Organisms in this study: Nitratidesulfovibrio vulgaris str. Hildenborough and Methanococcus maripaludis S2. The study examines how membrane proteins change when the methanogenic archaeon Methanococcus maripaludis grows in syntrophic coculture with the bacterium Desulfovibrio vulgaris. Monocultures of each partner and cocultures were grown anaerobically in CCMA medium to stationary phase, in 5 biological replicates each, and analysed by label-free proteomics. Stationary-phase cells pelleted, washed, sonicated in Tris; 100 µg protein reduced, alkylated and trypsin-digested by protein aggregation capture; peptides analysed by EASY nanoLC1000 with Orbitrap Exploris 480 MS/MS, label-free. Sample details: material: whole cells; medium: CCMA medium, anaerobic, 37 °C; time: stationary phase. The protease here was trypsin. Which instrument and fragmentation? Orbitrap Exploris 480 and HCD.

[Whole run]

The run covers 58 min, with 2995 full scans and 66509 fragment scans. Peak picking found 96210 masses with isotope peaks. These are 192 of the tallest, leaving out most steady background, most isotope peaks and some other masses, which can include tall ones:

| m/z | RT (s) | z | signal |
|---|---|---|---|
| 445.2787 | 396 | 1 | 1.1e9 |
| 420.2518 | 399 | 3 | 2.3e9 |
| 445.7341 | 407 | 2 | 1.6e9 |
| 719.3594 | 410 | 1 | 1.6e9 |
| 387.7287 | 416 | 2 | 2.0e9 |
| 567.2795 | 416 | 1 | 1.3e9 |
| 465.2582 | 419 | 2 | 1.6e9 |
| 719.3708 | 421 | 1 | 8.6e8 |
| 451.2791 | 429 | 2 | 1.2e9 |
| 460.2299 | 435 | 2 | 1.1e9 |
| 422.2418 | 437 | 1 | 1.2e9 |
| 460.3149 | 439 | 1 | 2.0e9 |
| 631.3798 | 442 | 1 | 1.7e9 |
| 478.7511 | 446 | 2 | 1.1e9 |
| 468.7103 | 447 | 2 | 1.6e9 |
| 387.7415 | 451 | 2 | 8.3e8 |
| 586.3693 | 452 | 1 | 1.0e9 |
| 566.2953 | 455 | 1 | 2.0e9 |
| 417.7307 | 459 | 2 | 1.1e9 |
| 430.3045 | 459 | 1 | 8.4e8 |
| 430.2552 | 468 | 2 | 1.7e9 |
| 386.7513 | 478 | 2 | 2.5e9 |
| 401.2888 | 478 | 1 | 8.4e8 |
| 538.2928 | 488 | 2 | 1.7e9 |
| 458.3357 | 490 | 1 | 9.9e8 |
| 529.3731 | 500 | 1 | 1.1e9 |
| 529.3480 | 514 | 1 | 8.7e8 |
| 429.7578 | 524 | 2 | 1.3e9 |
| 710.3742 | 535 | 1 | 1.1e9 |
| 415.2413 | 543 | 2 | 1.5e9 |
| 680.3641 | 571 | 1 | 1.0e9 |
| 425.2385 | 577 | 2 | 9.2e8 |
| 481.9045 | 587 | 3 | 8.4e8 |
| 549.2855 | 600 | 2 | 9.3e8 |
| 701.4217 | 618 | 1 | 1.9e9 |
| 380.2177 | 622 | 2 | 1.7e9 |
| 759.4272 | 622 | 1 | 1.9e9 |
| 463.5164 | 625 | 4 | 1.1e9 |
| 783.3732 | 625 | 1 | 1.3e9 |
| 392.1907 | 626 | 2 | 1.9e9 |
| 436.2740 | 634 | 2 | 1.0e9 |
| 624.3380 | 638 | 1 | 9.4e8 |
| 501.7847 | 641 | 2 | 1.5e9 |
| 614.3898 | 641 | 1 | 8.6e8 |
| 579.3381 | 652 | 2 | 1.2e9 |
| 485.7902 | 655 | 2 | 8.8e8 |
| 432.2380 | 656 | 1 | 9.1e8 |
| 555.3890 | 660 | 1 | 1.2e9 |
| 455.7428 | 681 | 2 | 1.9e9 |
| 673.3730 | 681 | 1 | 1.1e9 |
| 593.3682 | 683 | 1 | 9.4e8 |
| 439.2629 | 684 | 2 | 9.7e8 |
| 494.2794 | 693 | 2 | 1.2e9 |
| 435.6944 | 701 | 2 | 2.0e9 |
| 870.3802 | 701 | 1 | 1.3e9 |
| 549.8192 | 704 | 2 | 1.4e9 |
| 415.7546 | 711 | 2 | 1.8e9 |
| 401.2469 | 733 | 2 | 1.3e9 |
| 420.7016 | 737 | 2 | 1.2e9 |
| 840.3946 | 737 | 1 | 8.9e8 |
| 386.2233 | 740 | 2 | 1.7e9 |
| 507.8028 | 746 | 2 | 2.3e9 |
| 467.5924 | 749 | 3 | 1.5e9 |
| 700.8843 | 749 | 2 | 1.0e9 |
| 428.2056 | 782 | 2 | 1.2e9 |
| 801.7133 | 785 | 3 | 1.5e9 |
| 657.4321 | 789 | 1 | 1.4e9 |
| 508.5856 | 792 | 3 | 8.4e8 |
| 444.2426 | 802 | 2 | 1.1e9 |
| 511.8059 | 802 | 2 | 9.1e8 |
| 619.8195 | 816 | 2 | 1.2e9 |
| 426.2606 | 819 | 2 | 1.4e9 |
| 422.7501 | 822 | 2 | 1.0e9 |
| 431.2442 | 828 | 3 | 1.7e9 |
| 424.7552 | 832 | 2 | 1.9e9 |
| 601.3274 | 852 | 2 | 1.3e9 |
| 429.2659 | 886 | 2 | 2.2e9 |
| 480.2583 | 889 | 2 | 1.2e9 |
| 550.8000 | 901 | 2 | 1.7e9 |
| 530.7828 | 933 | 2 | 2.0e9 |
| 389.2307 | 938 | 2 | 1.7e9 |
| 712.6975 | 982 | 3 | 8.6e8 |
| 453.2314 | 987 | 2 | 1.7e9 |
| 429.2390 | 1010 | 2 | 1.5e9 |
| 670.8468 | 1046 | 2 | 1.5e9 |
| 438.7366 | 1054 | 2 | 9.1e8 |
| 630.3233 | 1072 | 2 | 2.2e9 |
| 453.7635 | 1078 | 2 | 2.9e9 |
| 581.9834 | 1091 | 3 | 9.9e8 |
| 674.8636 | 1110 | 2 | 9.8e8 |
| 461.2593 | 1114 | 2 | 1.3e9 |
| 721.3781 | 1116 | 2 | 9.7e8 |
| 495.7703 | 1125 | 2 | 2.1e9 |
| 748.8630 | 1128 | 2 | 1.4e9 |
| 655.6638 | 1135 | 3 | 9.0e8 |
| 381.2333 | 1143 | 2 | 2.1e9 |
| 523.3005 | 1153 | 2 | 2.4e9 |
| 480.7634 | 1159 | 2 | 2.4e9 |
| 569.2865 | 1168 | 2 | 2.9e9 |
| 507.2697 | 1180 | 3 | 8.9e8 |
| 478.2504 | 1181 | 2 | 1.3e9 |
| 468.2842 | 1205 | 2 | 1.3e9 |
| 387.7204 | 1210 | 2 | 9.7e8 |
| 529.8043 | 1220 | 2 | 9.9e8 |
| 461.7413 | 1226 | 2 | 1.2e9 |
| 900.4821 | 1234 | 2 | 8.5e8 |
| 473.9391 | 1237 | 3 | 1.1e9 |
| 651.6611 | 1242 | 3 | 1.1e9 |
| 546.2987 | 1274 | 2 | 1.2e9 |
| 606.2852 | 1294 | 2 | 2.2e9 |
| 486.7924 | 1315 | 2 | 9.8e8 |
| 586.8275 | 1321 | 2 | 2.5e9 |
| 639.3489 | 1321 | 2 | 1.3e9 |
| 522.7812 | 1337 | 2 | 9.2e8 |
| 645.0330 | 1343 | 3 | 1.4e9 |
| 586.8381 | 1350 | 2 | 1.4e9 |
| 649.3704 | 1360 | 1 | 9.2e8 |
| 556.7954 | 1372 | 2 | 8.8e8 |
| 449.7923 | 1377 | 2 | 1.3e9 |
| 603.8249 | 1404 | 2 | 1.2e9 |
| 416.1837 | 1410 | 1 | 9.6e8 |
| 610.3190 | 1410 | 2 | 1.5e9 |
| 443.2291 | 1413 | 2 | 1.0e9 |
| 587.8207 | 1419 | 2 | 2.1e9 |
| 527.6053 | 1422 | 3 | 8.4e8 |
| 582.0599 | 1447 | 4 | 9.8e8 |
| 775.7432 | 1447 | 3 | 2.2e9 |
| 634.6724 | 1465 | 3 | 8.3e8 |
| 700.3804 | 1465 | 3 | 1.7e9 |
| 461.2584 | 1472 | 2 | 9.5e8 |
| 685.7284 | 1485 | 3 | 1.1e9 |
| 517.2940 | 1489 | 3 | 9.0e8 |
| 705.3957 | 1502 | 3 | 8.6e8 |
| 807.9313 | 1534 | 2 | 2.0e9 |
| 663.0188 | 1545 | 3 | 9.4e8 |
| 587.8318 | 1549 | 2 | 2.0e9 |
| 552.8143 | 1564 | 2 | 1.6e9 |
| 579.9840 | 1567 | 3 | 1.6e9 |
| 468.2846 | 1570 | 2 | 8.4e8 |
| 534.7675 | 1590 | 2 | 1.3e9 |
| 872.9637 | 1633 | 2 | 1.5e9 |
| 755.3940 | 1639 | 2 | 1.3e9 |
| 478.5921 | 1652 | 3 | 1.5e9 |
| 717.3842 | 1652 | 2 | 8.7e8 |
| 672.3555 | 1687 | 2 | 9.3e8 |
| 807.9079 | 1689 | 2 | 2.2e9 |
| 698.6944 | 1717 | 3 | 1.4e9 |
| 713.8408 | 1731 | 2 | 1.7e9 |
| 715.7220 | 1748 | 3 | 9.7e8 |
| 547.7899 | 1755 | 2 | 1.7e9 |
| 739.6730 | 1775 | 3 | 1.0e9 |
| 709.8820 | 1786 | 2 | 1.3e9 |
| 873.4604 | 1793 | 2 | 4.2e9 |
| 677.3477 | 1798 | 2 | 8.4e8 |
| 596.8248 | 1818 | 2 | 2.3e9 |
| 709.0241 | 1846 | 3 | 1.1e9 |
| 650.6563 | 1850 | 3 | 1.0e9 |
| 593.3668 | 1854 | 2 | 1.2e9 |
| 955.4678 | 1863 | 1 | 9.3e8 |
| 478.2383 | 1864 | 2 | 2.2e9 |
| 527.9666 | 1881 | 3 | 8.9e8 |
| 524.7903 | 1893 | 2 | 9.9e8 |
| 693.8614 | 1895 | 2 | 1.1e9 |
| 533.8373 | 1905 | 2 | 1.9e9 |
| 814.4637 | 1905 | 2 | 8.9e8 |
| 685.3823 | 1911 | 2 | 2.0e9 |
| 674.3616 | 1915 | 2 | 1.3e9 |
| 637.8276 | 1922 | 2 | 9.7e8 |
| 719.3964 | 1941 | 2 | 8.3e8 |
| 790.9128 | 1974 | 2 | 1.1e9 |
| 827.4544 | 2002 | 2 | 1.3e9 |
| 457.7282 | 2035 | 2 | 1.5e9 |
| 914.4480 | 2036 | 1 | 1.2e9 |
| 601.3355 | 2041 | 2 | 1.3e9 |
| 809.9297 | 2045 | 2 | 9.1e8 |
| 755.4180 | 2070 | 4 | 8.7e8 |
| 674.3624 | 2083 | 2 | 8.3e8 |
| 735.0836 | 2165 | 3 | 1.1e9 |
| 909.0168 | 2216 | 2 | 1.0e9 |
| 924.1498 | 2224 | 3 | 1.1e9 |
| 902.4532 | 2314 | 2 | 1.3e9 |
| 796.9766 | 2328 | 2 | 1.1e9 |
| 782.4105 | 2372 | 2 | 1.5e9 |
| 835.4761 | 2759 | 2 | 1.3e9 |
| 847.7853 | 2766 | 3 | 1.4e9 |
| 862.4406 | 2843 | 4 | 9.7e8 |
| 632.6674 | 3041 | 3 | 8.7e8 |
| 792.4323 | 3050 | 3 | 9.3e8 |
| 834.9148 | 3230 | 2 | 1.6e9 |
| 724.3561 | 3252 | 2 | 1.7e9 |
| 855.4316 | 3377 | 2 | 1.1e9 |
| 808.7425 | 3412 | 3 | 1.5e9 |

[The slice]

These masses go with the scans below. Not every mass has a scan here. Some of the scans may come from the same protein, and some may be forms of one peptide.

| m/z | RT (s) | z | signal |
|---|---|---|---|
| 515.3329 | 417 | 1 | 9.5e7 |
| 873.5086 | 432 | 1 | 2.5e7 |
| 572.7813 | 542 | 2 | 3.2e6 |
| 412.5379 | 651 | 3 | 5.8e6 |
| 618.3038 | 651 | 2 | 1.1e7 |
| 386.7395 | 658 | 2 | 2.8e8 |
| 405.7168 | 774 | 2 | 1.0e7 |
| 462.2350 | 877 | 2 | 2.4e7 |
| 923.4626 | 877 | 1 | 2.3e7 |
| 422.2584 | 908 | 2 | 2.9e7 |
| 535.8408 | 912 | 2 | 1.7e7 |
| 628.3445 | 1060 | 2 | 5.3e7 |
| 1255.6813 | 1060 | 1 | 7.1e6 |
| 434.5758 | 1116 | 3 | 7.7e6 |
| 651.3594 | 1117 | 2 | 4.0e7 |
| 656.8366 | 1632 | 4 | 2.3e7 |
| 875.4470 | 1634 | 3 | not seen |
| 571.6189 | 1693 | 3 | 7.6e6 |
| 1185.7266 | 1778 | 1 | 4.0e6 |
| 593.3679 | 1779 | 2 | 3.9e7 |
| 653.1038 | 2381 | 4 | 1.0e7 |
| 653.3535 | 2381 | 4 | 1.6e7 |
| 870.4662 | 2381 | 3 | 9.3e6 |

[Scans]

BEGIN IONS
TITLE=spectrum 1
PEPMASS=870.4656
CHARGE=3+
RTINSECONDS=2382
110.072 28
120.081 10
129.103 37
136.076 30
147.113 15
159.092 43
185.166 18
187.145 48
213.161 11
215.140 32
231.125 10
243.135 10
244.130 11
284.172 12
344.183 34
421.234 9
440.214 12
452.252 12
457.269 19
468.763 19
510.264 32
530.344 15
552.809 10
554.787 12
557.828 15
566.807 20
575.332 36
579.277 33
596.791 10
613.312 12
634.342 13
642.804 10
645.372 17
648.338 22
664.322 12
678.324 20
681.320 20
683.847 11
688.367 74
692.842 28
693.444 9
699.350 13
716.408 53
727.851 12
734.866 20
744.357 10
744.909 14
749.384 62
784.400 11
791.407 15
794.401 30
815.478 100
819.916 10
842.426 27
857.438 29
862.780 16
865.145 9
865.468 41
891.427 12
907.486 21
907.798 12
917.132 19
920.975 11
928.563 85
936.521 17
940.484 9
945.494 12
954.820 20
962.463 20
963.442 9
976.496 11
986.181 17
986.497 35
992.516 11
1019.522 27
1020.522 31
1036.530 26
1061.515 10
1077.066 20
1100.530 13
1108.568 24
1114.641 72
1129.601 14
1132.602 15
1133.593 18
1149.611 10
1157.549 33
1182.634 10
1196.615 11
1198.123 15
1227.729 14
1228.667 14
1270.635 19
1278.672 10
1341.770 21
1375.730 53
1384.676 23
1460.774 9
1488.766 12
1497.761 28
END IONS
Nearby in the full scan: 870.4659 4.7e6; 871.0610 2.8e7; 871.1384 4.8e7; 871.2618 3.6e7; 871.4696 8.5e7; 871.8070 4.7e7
Best hit: TLELLAQKLGDYDIEILEMHHK
Estimated probability: 0.99
Fragment ions: 110.072: immonium H, 129.103: y1-18, 136.076: immonium Y, 147.113: y1, 187.145: a2, 215.140: b2, 284.172: y2, 344.183: b3, 421.234: y3, 457.269: b4, 510.264: y8-17(2+), 566.807: y9-17(2+), 681.320: y5, 794.401: y6, 907.486: y7, 920.975: y15(2+), 976.496: y16-17(2+), 1020.522: y17(2+), 1036.530: y8, 1077.066: y18(2+), 1132.602: y9-17, 1133.593: y19(2+), 1149.611: y9, 1198.123: y20(2+), 1460.774: b13
Likely also present: IVDKHPDVDIYVAAVDERLNEHGYILPGLGDAGDKIFGTK [z=5] - 213.161: b2, 452.252: y4, 936.521: y9, 1019.522: b9, 1108.568: y11, 1278.672: y13, 1375.730: y14

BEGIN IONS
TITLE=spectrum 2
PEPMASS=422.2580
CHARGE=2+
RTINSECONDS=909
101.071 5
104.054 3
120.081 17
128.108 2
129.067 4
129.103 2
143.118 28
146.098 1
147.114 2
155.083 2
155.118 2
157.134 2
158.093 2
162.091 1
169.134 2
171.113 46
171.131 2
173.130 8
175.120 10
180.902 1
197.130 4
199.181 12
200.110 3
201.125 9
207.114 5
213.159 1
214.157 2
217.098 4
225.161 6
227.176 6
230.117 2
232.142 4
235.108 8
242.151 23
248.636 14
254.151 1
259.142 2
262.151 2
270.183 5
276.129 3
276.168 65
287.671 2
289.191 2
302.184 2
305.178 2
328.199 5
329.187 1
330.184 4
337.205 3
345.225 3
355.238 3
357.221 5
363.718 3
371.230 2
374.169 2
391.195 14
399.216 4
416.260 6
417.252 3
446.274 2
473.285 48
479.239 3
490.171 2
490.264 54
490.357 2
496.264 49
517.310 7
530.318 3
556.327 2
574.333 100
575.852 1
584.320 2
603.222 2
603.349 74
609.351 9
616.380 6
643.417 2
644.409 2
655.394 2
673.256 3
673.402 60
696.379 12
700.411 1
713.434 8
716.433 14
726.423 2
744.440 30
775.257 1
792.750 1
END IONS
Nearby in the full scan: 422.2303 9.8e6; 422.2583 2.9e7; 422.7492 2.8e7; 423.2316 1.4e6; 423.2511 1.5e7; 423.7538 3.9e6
Best hit: VAVTGALGR
Estimated probability: 0.99
Fragment ions: 143.118: a2, 158.093: y1-17, 171.113: b2, 173.130: internal VT-28, 175.120: y1, 201.125: internal VT, 232.142: y2, 270.183: b3, 287.671: y6(2+), 328.199: y3-17, 337.205: y7(2+), 345.225: y3, 363.718: y8-18(2+), 371.230: b4, 416.260: y4, 473.285: y5, 556.327: y6-18, 574.333: y6, 655.394: y7-18, 673.402: y7, 726.423: y8-18, 744.440: y8
Likely also present: GAIIVDTR [z=2] - 129.067: b2, 242.151: b3, 276.168: y2, 355.238: b4, 391.195: y3, 490.264: y4, 603.349: y5, 716.433: y6

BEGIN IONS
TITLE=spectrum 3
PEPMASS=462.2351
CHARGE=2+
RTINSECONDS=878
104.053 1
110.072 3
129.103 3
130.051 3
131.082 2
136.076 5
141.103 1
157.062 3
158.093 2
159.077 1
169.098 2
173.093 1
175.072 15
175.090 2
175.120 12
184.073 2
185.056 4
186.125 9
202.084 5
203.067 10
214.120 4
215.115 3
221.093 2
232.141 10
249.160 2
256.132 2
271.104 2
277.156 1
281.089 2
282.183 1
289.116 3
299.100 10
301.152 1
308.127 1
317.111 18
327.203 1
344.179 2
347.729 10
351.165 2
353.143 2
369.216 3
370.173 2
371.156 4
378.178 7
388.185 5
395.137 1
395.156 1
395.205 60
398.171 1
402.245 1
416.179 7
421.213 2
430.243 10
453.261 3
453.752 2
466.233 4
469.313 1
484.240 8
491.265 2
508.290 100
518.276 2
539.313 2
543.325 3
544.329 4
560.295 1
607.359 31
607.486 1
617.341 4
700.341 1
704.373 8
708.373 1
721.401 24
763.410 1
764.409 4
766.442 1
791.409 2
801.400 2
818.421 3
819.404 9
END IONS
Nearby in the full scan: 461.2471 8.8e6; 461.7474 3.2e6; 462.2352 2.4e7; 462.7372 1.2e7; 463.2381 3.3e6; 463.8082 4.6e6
Best hit: DSNVIYGR
Estimated probability: 0.99
Fragment ions: 136.076: immonium Y, 158.093: y1-17, 175.072: a2, 175.120: y1, 184.073: internal SN-18, 185.056: b2-18, 186.125: internal NV-28, 202.084: internal SN, 203.067: b2, 214.120: internal NV, 215.115: y2-17, 221.093: internal YG, 232.141: y2, 249.160: internal IY-28, 277.156: internal IY, 289.116: a3, 299.100: b3-18, 301.152: internal SNV, 317.111: b3, 327.203: internal NVI, 378.178: y3-17, 388.185: a4, 395.205: y3, 398.171: b4-18, 416.179: b4, 491.265: y4-17, 508.290: y4, 607.359: y5, 704.373: y6-17, 721.401: y6, 791.409: y7-17

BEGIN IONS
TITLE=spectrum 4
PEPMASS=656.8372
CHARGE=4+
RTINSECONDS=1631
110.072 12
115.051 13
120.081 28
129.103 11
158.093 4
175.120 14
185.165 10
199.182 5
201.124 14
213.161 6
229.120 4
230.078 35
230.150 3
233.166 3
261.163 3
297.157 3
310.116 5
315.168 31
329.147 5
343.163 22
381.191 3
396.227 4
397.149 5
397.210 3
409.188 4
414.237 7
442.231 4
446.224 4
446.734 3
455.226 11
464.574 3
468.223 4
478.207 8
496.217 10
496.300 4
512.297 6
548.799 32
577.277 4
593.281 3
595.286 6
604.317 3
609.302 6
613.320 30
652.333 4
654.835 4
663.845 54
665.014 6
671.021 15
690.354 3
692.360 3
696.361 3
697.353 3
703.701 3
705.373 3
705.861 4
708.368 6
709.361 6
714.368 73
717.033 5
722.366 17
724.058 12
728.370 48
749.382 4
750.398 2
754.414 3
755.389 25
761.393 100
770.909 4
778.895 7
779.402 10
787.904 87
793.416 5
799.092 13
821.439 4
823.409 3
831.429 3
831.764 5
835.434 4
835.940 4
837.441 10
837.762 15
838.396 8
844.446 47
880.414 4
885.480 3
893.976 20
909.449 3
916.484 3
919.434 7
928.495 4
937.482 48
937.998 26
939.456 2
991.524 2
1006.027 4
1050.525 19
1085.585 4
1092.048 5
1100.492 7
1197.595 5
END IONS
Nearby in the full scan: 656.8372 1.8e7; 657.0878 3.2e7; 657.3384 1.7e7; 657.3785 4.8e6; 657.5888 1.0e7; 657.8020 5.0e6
Best hit: GGDIVGDHSVIFTTEGERLELSHR
Estimated probability: 0.99
Fragment ions: 110.072: immonium H, 115.051: b2, 120.081: immonium F, 158.093: y1-17, 175.120: y1, 185.165: internal IV-28, 201.124: internal LS, 213.161: internal IV, 229.120: internal DI, 230.078: b3, 233.166: internal IF-28, 261.163: internal IF, 310.116: internal GDH, 315.168: a4, 343.163: b4, 397.149: internal GDHS, 409.188: internal VGDH, 414.237: a5, 442.231: b5, 512.297: y4, 548.799: y9(2+), 604.317: y10-18(2+), 613.320: y10(2+), 652.333: parent-18(4+), 654.835: y11-18(2+), 663.845: y11(2+), 671.021: y17(3+), 705.861: y12-17(2+), 709.361: y18(3+), 714.368: y12(2+), 728.370: y19(3+), 761.393: y20(3+), 778.895: y13-18(2+), 779.402: y13-18(2+) 13C, 787.904: y13(2+), 799.092: y21(3+), 835.434: y14-18(2+), 835.940: y14-17(2+), 844.446: y14(2+), 893.976: y15(2+), 919.434: b10-18, 928.495: y16-18(2+), 1006.027: y17(2+), 1050.525: b11, 1092.048: y19(2+), 1197.595: b12

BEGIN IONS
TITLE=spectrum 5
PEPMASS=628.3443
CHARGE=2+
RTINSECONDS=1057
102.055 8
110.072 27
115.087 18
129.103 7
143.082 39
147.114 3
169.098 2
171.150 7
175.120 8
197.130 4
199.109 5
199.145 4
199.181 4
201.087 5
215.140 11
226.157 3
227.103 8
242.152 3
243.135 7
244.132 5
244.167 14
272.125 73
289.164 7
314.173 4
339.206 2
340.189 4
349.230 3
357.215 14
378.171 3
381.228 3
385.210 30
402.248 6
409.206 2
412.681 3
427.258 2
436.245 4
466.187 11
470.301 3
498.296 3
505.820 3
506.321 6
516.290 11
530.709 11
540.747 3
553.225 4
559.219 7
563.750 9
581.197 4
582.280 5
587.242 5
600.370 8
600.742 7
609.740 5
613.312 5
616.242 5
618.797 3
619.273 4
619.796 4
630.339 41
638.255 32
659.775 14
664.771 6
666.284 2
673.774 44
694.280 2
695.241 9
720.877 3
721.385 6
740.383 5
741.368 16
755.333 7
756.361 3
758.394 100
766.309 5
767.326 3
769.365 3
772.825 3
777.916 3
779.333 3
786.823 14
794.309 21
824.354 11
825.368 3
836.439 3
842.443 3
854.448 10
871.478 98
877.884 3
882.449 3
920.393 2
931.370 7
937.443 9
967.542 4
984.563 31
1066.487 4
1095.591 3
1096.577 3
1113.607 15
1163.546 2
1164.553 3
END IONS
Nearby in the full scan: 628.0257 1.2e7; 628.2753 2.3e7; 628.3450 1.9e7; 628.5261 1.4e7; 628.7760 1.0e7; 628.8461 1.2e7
Best hit: AAEIIQNNLNR
Estimated probability: 0.99
Fragment ions: 102.055: immonium E, 115.087: a2, 143.082: b2, 175.120: y1, 201.087: internal AE, 215.140: internal EI-28, 242.152: internal IQ, 243.135: internal EI, 244.132: a3, 272.125: b3, 289.164: y2, 314.173: internal AEI, 357.215: a4, 385.210: b4, 402.248: y3, 427.258: internal AEII, 436.245: y7(2+), 470.301: a5, 498.296: b5, 516.290: y4, 613.312: y5-17, 630.339: y5, 741.368: y6-17, 758.394: y6, 854.448: b8, 871.478: y7, 967.542: y8-17, 984.563: y8, 1095.591: y9-18, 1096.577: y9-17, 1113.607: y9

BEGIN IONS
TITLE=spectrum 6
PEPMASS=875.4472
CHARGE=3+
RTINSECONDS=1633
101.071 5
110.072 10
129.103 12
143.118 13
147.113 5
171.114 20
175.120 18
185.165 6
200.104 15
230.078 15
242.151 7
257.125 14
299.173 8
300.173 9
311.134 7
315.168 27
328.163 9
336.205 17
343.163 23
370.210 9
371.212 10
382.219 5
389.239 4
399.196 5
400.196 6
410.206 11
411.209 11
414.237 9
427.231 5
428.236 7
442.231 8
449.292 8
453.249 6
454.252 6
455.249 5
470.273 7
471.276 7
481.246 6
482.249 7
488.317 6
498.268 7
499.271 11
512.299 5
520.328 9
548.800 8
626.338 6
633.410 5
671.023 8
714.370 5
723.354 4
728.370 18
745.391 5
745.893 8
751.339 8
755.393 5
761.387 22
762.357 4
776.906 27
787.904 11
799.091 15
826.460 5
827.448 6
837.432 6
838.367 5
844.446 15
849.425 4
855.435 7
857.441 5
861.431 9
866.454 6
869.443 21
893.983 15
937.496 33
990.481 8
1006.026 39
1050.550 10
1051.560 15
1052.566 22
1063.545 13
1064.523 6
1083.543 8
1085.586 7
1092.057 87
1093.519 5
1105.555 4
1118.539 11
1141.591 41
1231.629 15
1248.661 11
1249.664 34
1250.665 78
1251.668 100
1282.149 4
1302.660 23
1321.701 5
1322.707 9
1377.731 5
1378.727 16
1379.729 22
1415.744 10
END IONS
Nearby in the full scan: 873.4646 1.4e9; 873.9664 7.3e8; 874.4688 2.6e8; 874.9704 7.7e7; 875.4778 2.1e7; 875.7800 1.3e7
Same neutral mass as scan 4, in a different charge state and at about the same time. Recurring here: scan 4's y9(2+), y12(2+), y13(2+), y14(2+), y15(2+), y17(2+), y19(2+) and y21(3+).
Best hit: GGDIVGDHSVIFTTEGERLELSHR
Estimated probability: 0.99
Fragment ions: 110.072: immonium H, 175.120: y1, 230.078: b3, 315.168: a4, 343.163: b4, 414.237: a5, 442.231: b5, 481.246: b6-18, 512.299: y4, 548.800: y9(2+), 714.370: y12(2+), 751.339: b8, 787.904: y13(2+), 799.091: y21(3+), 837.432: y22(3+), 838.367: b9, 844.446: y14(2+), 869.443: parent-18(3+), 893.983: y15(2+), 937.496: y16(2+), 1006.026: y17(2+), 1063.545: y18(2+), 1083.543: y19-17(2+), 1092.057: y19(2+), 1141.591: y20(2+)

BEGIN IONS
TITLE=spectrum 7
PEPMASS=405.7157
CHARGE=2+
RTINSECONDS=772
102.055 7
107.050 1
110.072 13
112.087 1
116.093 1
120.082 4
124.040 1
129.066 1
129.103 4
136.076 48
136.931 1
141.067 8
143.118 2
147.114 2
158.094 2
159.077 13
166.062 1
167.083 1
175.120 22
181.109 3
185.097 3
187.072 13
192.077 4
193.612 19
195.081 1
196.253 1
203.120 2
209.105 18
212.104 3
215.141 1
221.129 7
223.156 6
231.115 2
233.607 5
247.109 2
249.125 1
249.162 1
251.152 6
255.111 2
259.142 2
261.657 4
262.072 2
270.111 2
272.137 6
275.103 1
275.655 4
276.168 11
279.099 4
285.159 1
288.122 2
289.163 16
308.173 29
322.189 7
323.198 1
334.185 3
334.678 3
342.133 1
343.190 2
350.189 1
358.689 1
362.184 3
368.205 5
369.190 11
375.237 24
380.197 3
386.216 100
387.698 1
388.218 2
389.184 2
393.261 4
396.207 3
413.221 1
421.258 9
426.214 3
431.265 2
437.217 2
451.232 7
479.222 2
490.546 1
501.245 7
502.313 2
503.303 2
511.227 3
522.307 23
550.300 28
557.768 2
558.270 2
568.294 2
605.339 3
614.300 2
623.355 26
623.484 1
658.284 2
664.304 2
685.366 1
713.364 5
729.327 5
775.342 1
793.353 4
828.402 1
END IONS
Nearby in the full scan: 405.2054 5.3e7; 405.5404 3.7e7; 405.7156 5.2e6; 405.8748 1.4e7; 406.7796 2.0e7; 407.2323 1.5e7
Best hit: no peptide assigned
Part of the spectrum fits: VAHIEYDPNR [z=3] - 175.120: y1, 289.163: y2, 308.173: b3, 386.216: y3, 421.258: b4, 501.245: y4, 550.300: b5, 664.304: y5, 713.364: b6, 793.353: y6

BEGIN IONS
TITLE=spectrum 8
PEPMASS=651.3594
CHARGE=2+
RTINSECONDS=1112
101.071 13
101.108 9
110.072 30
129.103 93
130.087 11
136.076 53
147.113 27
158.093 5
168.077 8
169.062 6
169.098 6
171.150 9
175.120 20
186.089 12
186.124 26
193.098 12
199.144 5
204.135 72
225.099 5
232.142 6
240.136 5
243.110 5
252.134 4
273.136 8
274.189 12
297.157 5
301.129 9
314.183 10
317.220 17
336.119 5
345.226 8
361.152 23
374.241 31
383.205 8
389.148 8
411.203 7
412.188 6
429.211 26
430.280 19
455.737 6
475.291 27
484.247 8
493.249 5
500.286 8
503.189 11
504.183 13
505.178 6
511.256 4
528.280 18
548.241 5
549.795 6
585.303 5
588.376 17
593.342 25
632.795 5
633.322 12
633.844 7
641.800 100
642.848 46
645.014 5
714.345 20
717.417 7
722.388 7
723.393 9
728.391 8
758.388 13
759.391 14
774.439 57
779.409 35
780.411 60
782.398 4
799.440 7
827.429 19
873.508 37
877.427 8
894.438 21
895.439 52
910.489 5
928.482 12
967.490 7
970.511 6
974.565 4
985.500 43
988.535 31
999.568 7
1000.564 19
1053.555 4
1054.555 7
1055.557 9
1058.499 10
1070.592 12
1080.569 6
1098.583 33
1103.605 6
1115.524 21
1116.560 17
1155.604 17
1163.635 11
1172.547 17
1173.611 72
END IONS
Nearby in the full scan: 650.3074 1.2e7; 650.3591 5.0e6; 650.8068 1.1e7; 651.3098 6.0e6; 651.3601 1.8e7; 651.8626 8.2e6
Best hit: KGQDVGELTGLGK
Estimated probability: 0.99
Fragment ions: 101.071: immonium Q, 101.108: a1, 129.103: y1-18, 130.087: y1-17, 147.113: y1, 169.098: b2-17, 186.124: b2, 204.135: y2, 297.157: b3-17, 314.183: b3, 317.220: y3, 374.241: y4, 411.203: b4-18, 412.188: b4-17, 429.211: b4, 455.737: b9-18(2+), 475.291: y5, 484.247: b10-18(2+), 493.249: b10(2+), 500.286: a5, 511.256: b5-17, 528.280: b5, 549.795: b11(2+), 585.303: b6, 588.376: y6, 642.848: parent-17(2+), 714.345: b7, 717.417: y7, 774.439: y8, 827.429: b8, 873.508: y9, 928.482: b9, 967.490: b10-18, 985.500: b10, 988.535: y10, 1070.592: a11, 1080.569: b11-18, 1098.583: b11, 1155.604: b12, 1173.611: y12
Likely also present: QGGYDGEYGVVR [z=2] - 175.120: y1, 186.089: b2, 243.110: b3, 274.189: y2, 430.280: y4, 593.342: y5, 722.388: y6, 779.409: y7, 894.438: y8

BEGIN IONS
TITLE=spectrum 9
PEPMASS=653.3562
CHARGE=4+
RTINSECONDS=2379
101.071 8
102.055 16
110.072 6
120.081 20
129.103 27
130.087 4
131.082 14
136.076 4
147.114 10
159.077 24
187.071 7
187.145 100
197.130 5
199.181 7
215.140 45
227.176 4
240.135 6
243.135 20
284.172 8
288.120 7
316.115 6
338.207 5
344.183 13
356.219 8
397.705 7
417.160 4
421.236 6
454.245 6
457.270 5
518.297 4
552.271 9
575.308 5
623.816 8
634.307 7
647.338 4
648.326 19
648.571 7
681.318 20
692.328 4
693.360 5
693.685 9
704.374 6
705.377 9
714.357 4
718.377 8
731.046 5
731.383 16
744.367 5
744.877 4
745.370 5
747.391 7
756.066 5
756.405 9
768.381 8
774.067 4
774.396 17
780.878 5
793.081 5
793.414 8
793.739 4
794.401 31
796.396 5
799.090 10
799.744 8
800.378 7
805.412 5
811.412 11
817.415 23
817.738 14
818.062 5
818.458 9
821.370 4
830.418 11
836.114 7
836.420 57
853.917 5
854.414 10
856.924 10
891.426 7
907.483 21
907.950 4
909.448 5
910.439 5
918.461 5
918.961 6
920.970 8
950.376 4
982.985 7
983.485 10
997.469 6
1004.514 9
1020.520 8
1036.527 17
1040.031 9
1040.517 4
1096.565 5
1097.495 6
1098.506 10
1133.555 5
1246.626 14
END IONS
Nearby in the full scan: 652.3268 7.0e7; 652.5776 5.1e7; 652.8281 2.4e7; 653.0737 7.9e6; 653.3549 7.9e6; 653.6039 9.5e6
Best hit: TLELLAQKLGDYDIEILEMHHK isolated at M+1
Estimated probability: 0.98
Fragment ions: 101.071: immonium Q, 102.055: immonium E, 110.072: immonium H, 129.103: y1-18, 130.087: y1-17, 136.076: immonium Y, 147.114: y1, 187.145: a2, 197.130: b2-18, 215.140: b2, 284.172: y2, 338.207: internal LEL-18, 344.183: b3, 356.219: internal LEL, 397.705: y6(2+), 421.236: y3, 454.245: y7(2+), 457.270: b4, 552.271: y4, 575.308: y9(2+), 623.816: y10-18(2+), 681.318: y5, 714.357: y11(2+), 718.377: y18(3+), 756.066: y19(3+), 756.405: y19(3+) 13C, 794.401: y6, 799.090: y20(3+), 800.378: y13(2+), 856.924: y14(2+), 907.483: y7, 920.970: y15(2+), 1020.520: y17(2+), 1036.527: y8, 1246.626: y10-18

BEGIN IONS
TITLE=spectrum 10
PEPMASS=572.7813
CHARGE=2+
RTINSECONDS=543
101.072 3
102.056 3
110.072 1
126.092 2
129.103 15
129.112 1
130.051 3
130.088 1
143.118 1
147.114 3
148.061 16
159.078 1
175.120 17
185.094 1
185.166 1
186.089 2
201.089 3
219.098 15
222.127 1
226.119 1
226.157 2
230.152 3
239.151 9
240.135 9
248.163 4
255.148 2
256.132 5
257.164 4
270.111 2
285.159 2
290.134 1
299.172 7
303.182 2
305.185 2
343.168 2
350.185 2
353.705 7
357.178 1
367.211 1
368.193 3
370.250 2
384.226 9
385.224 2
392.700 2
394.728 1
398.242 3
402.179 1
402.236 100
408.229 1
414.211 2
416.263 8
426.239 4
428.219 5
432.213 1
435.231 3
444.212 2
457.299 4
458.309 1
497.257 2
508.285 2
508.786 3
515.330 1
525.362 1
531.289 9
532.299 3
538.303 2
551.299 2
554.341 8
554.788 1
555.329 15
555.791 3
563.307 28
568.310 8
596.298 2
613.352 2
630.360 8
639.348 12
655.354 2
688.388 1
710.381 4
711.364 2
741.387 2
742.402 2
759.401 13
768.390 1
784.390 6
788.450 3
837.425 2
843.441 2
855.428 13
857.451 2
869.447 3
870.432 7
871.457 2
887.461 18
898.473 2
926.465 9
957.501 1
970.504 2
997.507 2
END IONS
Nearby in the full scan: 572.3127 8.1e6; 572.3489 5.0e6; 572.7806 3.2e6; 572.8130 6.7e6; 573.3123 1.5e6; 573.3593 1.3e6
Best hit: ASEPKAAEAAAE
Estimated probability: 0.99
Fragment ions: 102.056: immonium E, 130.051: y1-18, 148.061: y1, 159.078: b2, 201.089: y2-18, 219.098: y2, 270.111: b3-18, 290.134: y3, 343.168: y4-18, 392.700: b8(2+), 428.219: b9(2+), 655.354: b7, 784.390: b8, 837.425: b9-18, 855.428: b9, 857.451: y9, 898.473: a10, 926.465: b10, 997.507: b11
Likely also present: QKQEVDIQR [z=2] - 175.120: y1, 257.164: b2, 303.182: y2, 385.224: b3, 416.263: y3, 630.360: y5, 759.401: y6, 887.461: y7

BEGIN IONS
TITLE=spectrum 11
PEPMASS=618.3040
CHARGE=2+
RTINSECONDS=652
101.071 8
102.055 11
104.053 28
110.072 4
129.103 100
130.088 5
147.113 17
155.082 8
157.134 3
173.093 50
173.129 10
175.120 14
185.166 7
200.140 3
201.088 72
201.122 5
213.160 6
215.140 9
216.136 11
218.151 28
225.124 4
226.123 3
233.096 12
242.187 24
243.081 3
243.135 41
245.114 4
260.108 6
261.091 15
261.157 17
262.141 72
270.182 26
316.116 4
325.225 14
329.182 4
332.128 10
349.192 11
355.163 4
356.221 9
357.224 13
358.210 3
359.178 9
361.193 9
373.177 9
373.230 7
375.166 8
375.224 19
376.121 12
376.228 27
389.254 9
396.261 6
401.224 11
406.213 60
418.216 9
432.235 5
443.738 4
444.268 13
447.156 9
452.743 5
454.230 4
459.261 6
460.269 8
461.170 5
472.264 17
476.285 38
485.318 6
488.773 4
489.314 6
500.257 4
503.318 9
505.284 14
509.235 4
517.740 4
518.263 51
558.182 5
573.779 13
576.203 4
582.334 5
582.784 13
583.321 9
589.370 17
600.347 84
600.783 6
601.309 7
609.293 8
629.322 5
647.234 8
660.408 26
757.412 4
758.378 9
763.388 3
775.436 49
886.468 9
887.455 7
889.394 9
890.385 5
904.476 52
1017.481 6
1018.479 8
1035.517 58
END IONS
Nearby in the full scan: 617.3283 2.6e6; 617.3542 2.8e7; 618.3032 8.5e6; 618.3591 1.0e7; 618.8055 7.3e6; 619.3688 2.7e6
Best hit: AEMEDAISKNK
Estimated probability: 0.99
Fragment ions: 102.055: immonium E, 104.053: immonium M, 129.103: y1-18, 130.088: y1-17, 147.113: y1, 173.093: a2, 201.088: b2, 261.157: y2, 316.116: internal EDA, 332.128: b3, 376.121: internal MED, 389.254: y3, 443.738: y8-18(2+), 447.156: internal MEDA, 452.743: y8(2+), 459.261: y4-17, 461.170: b4, 476.285: y4, 518.263: y9(2+), 558.182: b5-18, 573.779: y10-18(2+), 576.203: b5, 582.784: y10(2+), 589.370: y5, 609.293: parent-18(2+), 647.234: b6, 660.408: y6, 757.412: y7-18, 775.436: y7, 886.468: y8-18, 887.455: y8-17, 904.476: y8, 1018.479: y9-17, 1035.517: y9

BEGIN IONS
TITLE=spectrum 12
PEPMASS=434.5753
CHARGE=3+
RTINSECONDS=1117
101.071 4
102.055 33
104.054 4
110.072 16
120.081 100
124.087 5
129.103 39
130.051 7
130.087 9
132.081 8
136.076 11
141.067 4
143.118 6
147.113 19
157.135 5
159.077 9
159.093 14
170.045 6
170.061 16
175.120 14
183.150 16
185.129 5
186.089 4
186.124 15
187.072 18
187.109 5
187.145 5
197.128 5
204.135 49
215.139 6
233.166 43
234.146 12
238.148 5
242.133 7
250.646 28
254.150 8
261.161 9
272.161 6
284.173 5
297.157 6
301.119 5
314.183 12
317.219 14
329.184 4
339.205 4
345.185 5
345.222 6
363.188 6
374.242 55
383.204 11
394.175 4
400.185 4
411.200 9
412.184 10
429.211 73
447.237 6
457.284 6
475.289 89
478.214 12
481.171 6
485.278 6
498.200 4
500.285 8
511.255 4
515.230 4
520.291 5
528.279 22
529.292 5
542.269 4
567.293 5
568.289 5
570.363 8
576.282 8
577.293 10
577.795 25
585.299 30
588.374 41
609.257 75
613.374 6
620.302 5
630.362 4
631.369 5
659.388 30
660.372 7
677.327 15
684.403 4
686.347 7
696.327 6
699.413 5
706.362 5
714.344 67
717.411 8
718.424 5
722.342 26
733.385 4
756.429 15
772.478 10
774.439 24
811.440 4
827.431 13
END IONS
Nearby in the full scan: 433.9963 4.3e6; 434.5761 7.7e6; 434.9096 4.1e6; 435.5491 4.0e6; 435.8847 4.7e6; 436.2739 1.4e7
The same neutral mass as scan 8, in a different charge state and at about the same time. Shared peaks include scan 8's y1, y2, y3, y4, y5, y6, y7 and y8.
Best hit: KGQDVGELTGLGK
Estimated probability: 0.99
Fragment ions: 101.071: immonium Q, 102.055: immonium E, 129.103: y1-18, 130.087: y1-17, 141.067: internal TG-18, 147.113: y1, 159.077: internal TG, 186.089: internal GQ, 186.124: b2, 187.072: internal GE, 187.109: y2-17, 187.145: internal LT-28, 197.128: internal LT-18, 204.135: y2, 215.139: internal LT, 238.148: y5(2+), 254.150: internal LTG-18, 272.161: internal LTG, 297.157: b3-17, 314.183: b3, 317.219: y3, 329.184: internal TGLG, 374.242: y4, 400.185: internal GQDV, 411.200: b4-18, 412.184: b4-17, 429.211: b4, 457.284: y5-18, 475.289: y5, 500.285: a5, 511.255: b5-17, 528.279: b5, 567.293: b6-18, 570.363: y6-18, 585.299: b6, 588.374: y6, 686.347: a7, 696.327: b7-18, 699.413: y7-18, 714.344: b7, 717.411: y7, 756.429: y8-18, 774.439: y8, 827.431: b8
Likely also present: FLMDESK [z=2] - 234.146: y2, 261.161: b2, 363.188: y3, 478.214: y4, 609.257: y5, 722.342: y6

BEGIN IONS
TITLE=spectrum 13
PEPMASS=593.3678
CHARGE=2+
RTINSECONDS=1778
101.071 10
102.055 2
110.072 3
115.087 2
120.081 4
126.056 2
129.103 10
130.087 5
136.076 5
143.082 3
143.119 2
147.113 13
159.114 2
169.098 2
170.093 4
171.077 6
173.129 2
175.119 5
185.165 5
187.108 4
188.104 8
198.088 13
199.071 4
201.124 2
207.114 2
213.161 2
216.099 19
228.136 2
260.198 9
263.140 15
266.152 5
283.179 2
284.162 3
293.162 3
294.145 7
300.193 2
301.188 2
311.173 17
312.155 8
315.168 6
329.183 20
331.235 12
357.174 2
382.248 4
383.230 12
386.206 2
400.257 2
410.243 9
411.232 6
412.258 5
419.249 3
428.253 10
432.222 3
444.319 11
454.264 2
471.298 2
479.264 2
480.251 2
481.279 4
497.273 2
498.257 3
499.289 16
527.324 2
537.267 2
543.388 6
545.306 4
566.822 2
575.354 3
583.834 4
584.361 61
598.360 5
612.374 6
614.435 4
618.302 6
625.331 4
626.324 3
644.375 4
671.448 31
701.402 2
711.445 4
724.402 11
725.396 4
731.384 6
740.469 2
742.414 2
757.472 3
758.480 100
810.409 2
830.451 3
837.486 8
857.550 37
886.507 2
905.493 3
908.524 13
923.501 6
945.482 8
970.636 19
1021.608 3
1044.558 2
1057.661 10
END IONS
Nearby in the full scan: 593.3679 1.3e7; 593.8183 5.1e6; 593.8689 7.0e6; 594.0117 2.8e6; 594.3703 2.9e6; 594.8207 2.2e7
Best hit: QSLVSGAVLAIK
Estimated probability: 0.99
Fragment ions: 101.071: a1, 129.103: y1-18, 130.087: y1-17, 147.113: y1, 159.114: internal VS-28, 169.098: internal VS-18, 173.129: internal SL-28, 185.165: internal LV-28, 187.108: internal VS, 188.104: a2, 198.088: b2-18, 199.071: b2-17, 201.124: internal SL, 213.161: internal LV, 216.099: b2, 228.136: internal GAV, 260.198: y2, 300.193: internal SLV, 301.188: a3, 311.173: b3-18, 312.155: b3-17, 315.168: internal VSGA, 329.183: b3, 331.235: y3, 400.257: a4, 410.243: b4-18, 428.253: b4, 444.319: y4, 497.273: b5-18, 498.257: b5-17, 543.388: y5, 584.361: parent-18(2+), 625.331: b7-18, 671.448: y7, 724.402: b8-18, 740.469: y8-18, 742.414: b8, 758.480: y8, 837.486: b9-18, 857.550: y9, 908.524: b10-18, 970.636: y10, 1021.608: b11-18, 1057.661: y11
Likely also present: AAVDVLWQER [z=2] - 143.082: b2, 175.119: y1, 432.222: y3, 618.302: y4, 731.384: y5, 830.451: y6, 945.482: y7, 1044.558: y8

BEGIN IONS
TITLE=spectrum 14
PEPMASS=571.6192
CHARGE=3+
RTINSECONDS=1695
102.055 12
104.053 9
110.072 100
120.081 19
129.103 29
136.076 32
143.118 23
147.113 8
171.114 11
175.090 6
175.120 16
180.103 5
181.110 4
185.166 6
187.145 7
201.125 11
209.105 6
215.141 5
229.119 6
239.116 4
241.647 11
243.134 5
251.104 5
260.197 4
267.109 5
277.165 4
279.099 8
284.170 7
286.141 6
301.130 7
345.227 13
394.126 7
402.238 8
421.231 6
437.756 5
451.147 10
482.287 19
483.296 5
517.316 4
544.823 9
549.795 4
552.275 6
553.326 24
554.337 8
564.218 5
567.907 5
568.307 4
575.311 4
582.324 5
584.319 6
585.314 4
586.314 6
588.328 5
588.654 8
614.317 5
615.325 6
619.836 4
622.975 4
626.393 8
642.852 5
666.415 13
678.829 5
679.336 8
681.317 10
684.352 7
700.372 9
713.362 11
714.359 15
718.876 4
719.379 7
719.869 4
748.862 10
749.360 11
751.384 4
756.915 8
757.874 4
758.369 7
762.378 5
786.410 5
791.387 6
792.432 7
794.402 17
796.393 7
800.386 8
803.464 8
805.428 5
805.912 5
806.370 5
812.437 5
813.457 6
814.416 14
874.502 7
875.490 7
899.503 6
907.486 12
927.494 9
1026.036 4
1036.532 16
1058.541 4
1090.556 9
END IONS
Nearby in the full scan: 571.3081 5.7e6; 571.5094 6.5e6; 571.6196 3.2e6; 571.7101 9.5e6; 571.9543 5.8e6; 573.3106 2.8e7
Compared with scan 1, the neutral mass is about 896.54 Da lighter. The peaks in common include scan 1's y1, y2, y3, y5, y6, y7 and y8.
Best hit: LGDYDIEILEMHHK
Estimated probability: 0.99
Fragment ions: 102.055: immonium E, 104.053: immonium M, 110.072: immonium H, 129.103: y1-18, 136.076: immonium Y, 143.118: a2, 147.113: y1, 171.114: b2, 284.170: y2, 286.141: b3, 394.126: internal DYD, 421.231: y3, 451.147: internal GDYD, 552.275: y4, 575.311: y9(2+), 681.317: y5, 714.359: y11(2+), 794.402: y6, 800.386: y13(2+), 806.370: b7, 907.486: y7, 1036.532: y8
Likely also present: IDRAGAETLYHEASLHTLAHLAHAVR [z=5] - 175.120: y1, 229.119: b2, 345.227: y3, 482.287: y4, 553.326: y5, 584.319: b6, 713.362: b7, 803.464: y7, 874.502: y8, 927.494: b9, 1090.556: b10

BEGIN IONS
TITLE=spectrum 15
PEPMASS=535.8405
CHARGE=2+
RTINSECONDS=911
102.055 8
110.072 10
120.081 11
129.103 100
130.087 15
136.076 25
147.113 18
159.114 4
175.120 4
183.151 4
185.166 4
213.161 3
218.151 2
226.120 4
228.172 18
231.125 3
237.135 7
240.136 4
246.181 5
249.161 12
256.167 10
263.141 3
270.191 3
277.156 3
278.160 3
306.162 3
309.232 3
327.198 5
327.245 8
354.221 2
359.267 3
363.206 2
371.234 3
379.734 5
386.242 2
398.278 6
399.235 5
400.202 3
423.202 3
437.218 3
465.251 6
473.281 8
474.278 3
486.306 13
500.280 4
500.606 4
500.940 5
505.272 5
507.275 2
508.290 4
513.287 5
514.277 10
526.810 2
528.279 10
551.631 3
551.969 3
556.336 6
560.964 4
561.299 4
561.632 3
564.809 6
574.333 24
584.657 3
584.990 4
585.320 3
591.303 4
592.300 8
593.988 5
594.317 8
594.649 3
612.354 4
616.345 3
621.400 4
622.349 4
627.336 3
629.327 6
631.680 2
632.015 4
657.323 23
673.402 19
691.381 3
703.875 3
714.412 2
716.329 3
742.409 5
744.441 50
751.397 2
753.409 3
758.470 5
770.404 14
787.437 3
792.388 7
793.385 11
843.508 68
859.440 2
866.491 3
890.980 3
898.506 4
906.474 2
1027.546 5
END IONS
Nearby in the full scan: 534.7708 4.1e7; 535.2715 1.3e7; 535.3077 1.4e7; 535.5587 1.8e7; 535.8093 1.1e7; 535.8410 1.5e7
Against scan 2, the neutral mass is about 227.17 Da heavier. Shared peaks include that scan's y1, y5, y6, y7 and y8. Shifted by that mass: that scan's b2 to 398.278 (b4 here).
Best hit: VKVAVTGALGR
Estimated probability: 0.99
Fragment ions: 175.120: y1, 228.172: b2, 309.232: b3-18, 398.278: b4, 399.235: y4-17, 473.281: y5, 486.306: y10(2+), 574.333: y6, 673.402: y7, 744.441: y8, 843.508: y9
Likely also present: RIEEELKEPQKHYVLVK [z=4] - 147.113: y1, 246.181: y2, 270.191: b2, 359.267: y3, 528.279: b4, 621.400: y5, 657.323: b5, 770.404: b6, 898.506: b7, 1027.546: b8

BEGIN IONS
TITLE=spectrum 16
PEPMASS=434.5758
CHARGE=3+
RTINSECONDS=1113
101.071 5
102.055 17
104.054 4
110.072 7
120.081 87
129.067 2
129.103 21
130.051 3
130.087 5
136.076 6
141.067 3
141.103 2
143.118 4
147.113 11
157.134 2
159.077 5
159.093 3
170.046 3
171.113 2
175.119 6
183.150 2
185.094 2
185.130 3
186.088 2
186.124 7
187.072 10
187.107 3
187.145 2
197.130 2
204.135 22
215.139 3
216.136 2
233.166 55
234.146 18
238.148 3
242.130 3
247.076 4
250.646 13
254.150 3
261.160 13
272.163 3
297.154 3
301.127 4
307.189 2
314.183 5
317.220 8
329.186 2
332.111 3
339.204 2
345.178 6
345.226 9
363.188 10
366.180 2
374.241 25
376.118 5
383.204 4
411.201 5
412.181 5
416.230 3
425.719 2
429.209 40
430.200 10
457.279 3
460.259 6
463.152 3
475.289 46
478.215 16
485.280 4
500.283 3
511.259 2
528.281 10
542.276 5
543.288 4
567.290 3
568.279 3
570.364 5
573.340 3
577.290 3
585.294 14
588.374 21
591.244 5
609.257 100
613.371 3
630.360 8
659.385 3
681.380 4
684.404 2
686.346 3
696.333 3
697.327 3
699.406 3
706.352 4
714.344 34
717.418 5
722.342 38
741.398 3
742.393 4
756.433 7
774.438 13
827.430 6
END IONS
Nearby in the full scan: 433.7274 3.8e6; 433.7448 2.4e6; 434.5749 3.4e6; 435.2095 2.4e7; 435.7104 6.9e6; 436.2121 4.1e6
The same neutral mass as scan 8, at another charge and at about the same time. Shared peaks include that scan's y1, y2, y3, y4, y5, y6, y7 and y8.
Best hit: KGQDVGELTGLGK
Estimated probability: 0.99
Fragment ions: 101.071: immonium Q, 102.055: immonium E, 129.103: y1-18, 130.087: y1-17, 147.113: y1, 186.124: b2, 187.107: y2-17, 204.135: y2, 238.148: y5(2+), 254.150: internal LTG-18, 272.163: internal LTG, 297.154: b3-17, 314.183: b3, 317.220: y3, 374.241: y4, 411.201: b4-18, 412.181: b4-17, 429.209: b4, 457.279: y5-18, 475.289: y5, 500.283: a5, 528.281: b5, 567.290: b6-18, 568.279: b6-17, 570.364: y6-18, 588.374: y6, 686.346: a7, 696.333: b7-18, 699.406: y7-18, 714.344: b7, 717.418: y7, 756.433: y8-18, 774.438: y8, 827.430: b8
Likely also present: FLMDESK [z=2] - 234.146: y2, 261.160: b2, 363.188: y3, 478.215: y4, 609.257: y5, 722.342: y6

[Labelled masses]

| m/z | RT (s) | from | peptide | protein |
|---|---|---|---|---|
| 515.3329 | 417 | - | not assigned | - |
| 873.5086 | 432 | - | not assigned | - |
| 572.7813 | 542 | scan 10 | ASEPKAAEAAAE | rpsB |
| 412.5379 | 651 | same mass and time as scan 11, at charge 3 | AEMEDAISKNK | dapB |
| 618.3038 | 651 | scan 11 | AEMEDAISKNK | dapB |
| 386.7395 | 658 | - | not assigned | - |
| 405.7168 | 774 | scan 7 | not assigned | - |
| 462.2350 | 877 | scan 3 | DSNVIYGR | dapB |
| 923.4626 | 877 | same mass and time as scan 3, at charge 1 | DSNVIYGR | dapB |
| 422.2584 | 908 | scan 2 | VAVTGALGR | dapB |
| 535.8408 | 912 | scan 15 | VKVAVTGALGR | dapB |
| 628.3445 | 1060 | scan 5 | AAEIIQNNLNR | dapB |
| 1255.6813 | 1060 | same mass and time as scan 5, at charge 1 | AAEIIQNNLNR | dapB |
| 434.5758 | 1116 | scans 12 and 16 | KGQDVGELTGLGK | dapB |
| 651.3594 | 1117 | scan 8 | KGQDVGELTGLGK | dapB |
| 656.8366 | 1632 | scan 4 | GGDIVGDHSVIFTTEGERLELSHR | dapB |
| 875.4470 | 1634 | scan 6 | GGDIVGDHSVIFTTEGERLELSHR | dapB |
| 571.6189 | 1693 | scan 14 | LGDYDIEILEMHHK | dapB |
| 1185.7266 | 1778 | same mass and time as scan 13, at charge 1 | QSLVSGAVLAIK | dapB |
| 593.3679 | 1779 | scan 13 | QSLVSGAVLAIK | dapB |
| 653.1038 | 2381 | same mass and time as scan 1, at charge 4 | TLELLAQKLGDYDIEILEMHHK | dapB |
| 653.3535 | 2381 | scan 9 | TLELLAQKLGDYDIEILEMHHK isolated at M+1 | dapB |
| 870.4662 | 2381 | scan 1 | TLELLAQKLGDYDIEILEMHHK | dapB |

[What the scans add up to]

- Scans 1, 2, 3, 4, 5, 6, 8, 9, 11, 12, 13, 14, 15 and 16: 10 peptides of 4-hydroxy-tetrahydrodipicolinate reductase (dapB, Q6LYR5, Methanococcus maripaludis). These scans cover residues 2-12, 41-53, 112-122, 141-162, 175-193, 212-235 and 240-251 of its 270 residues.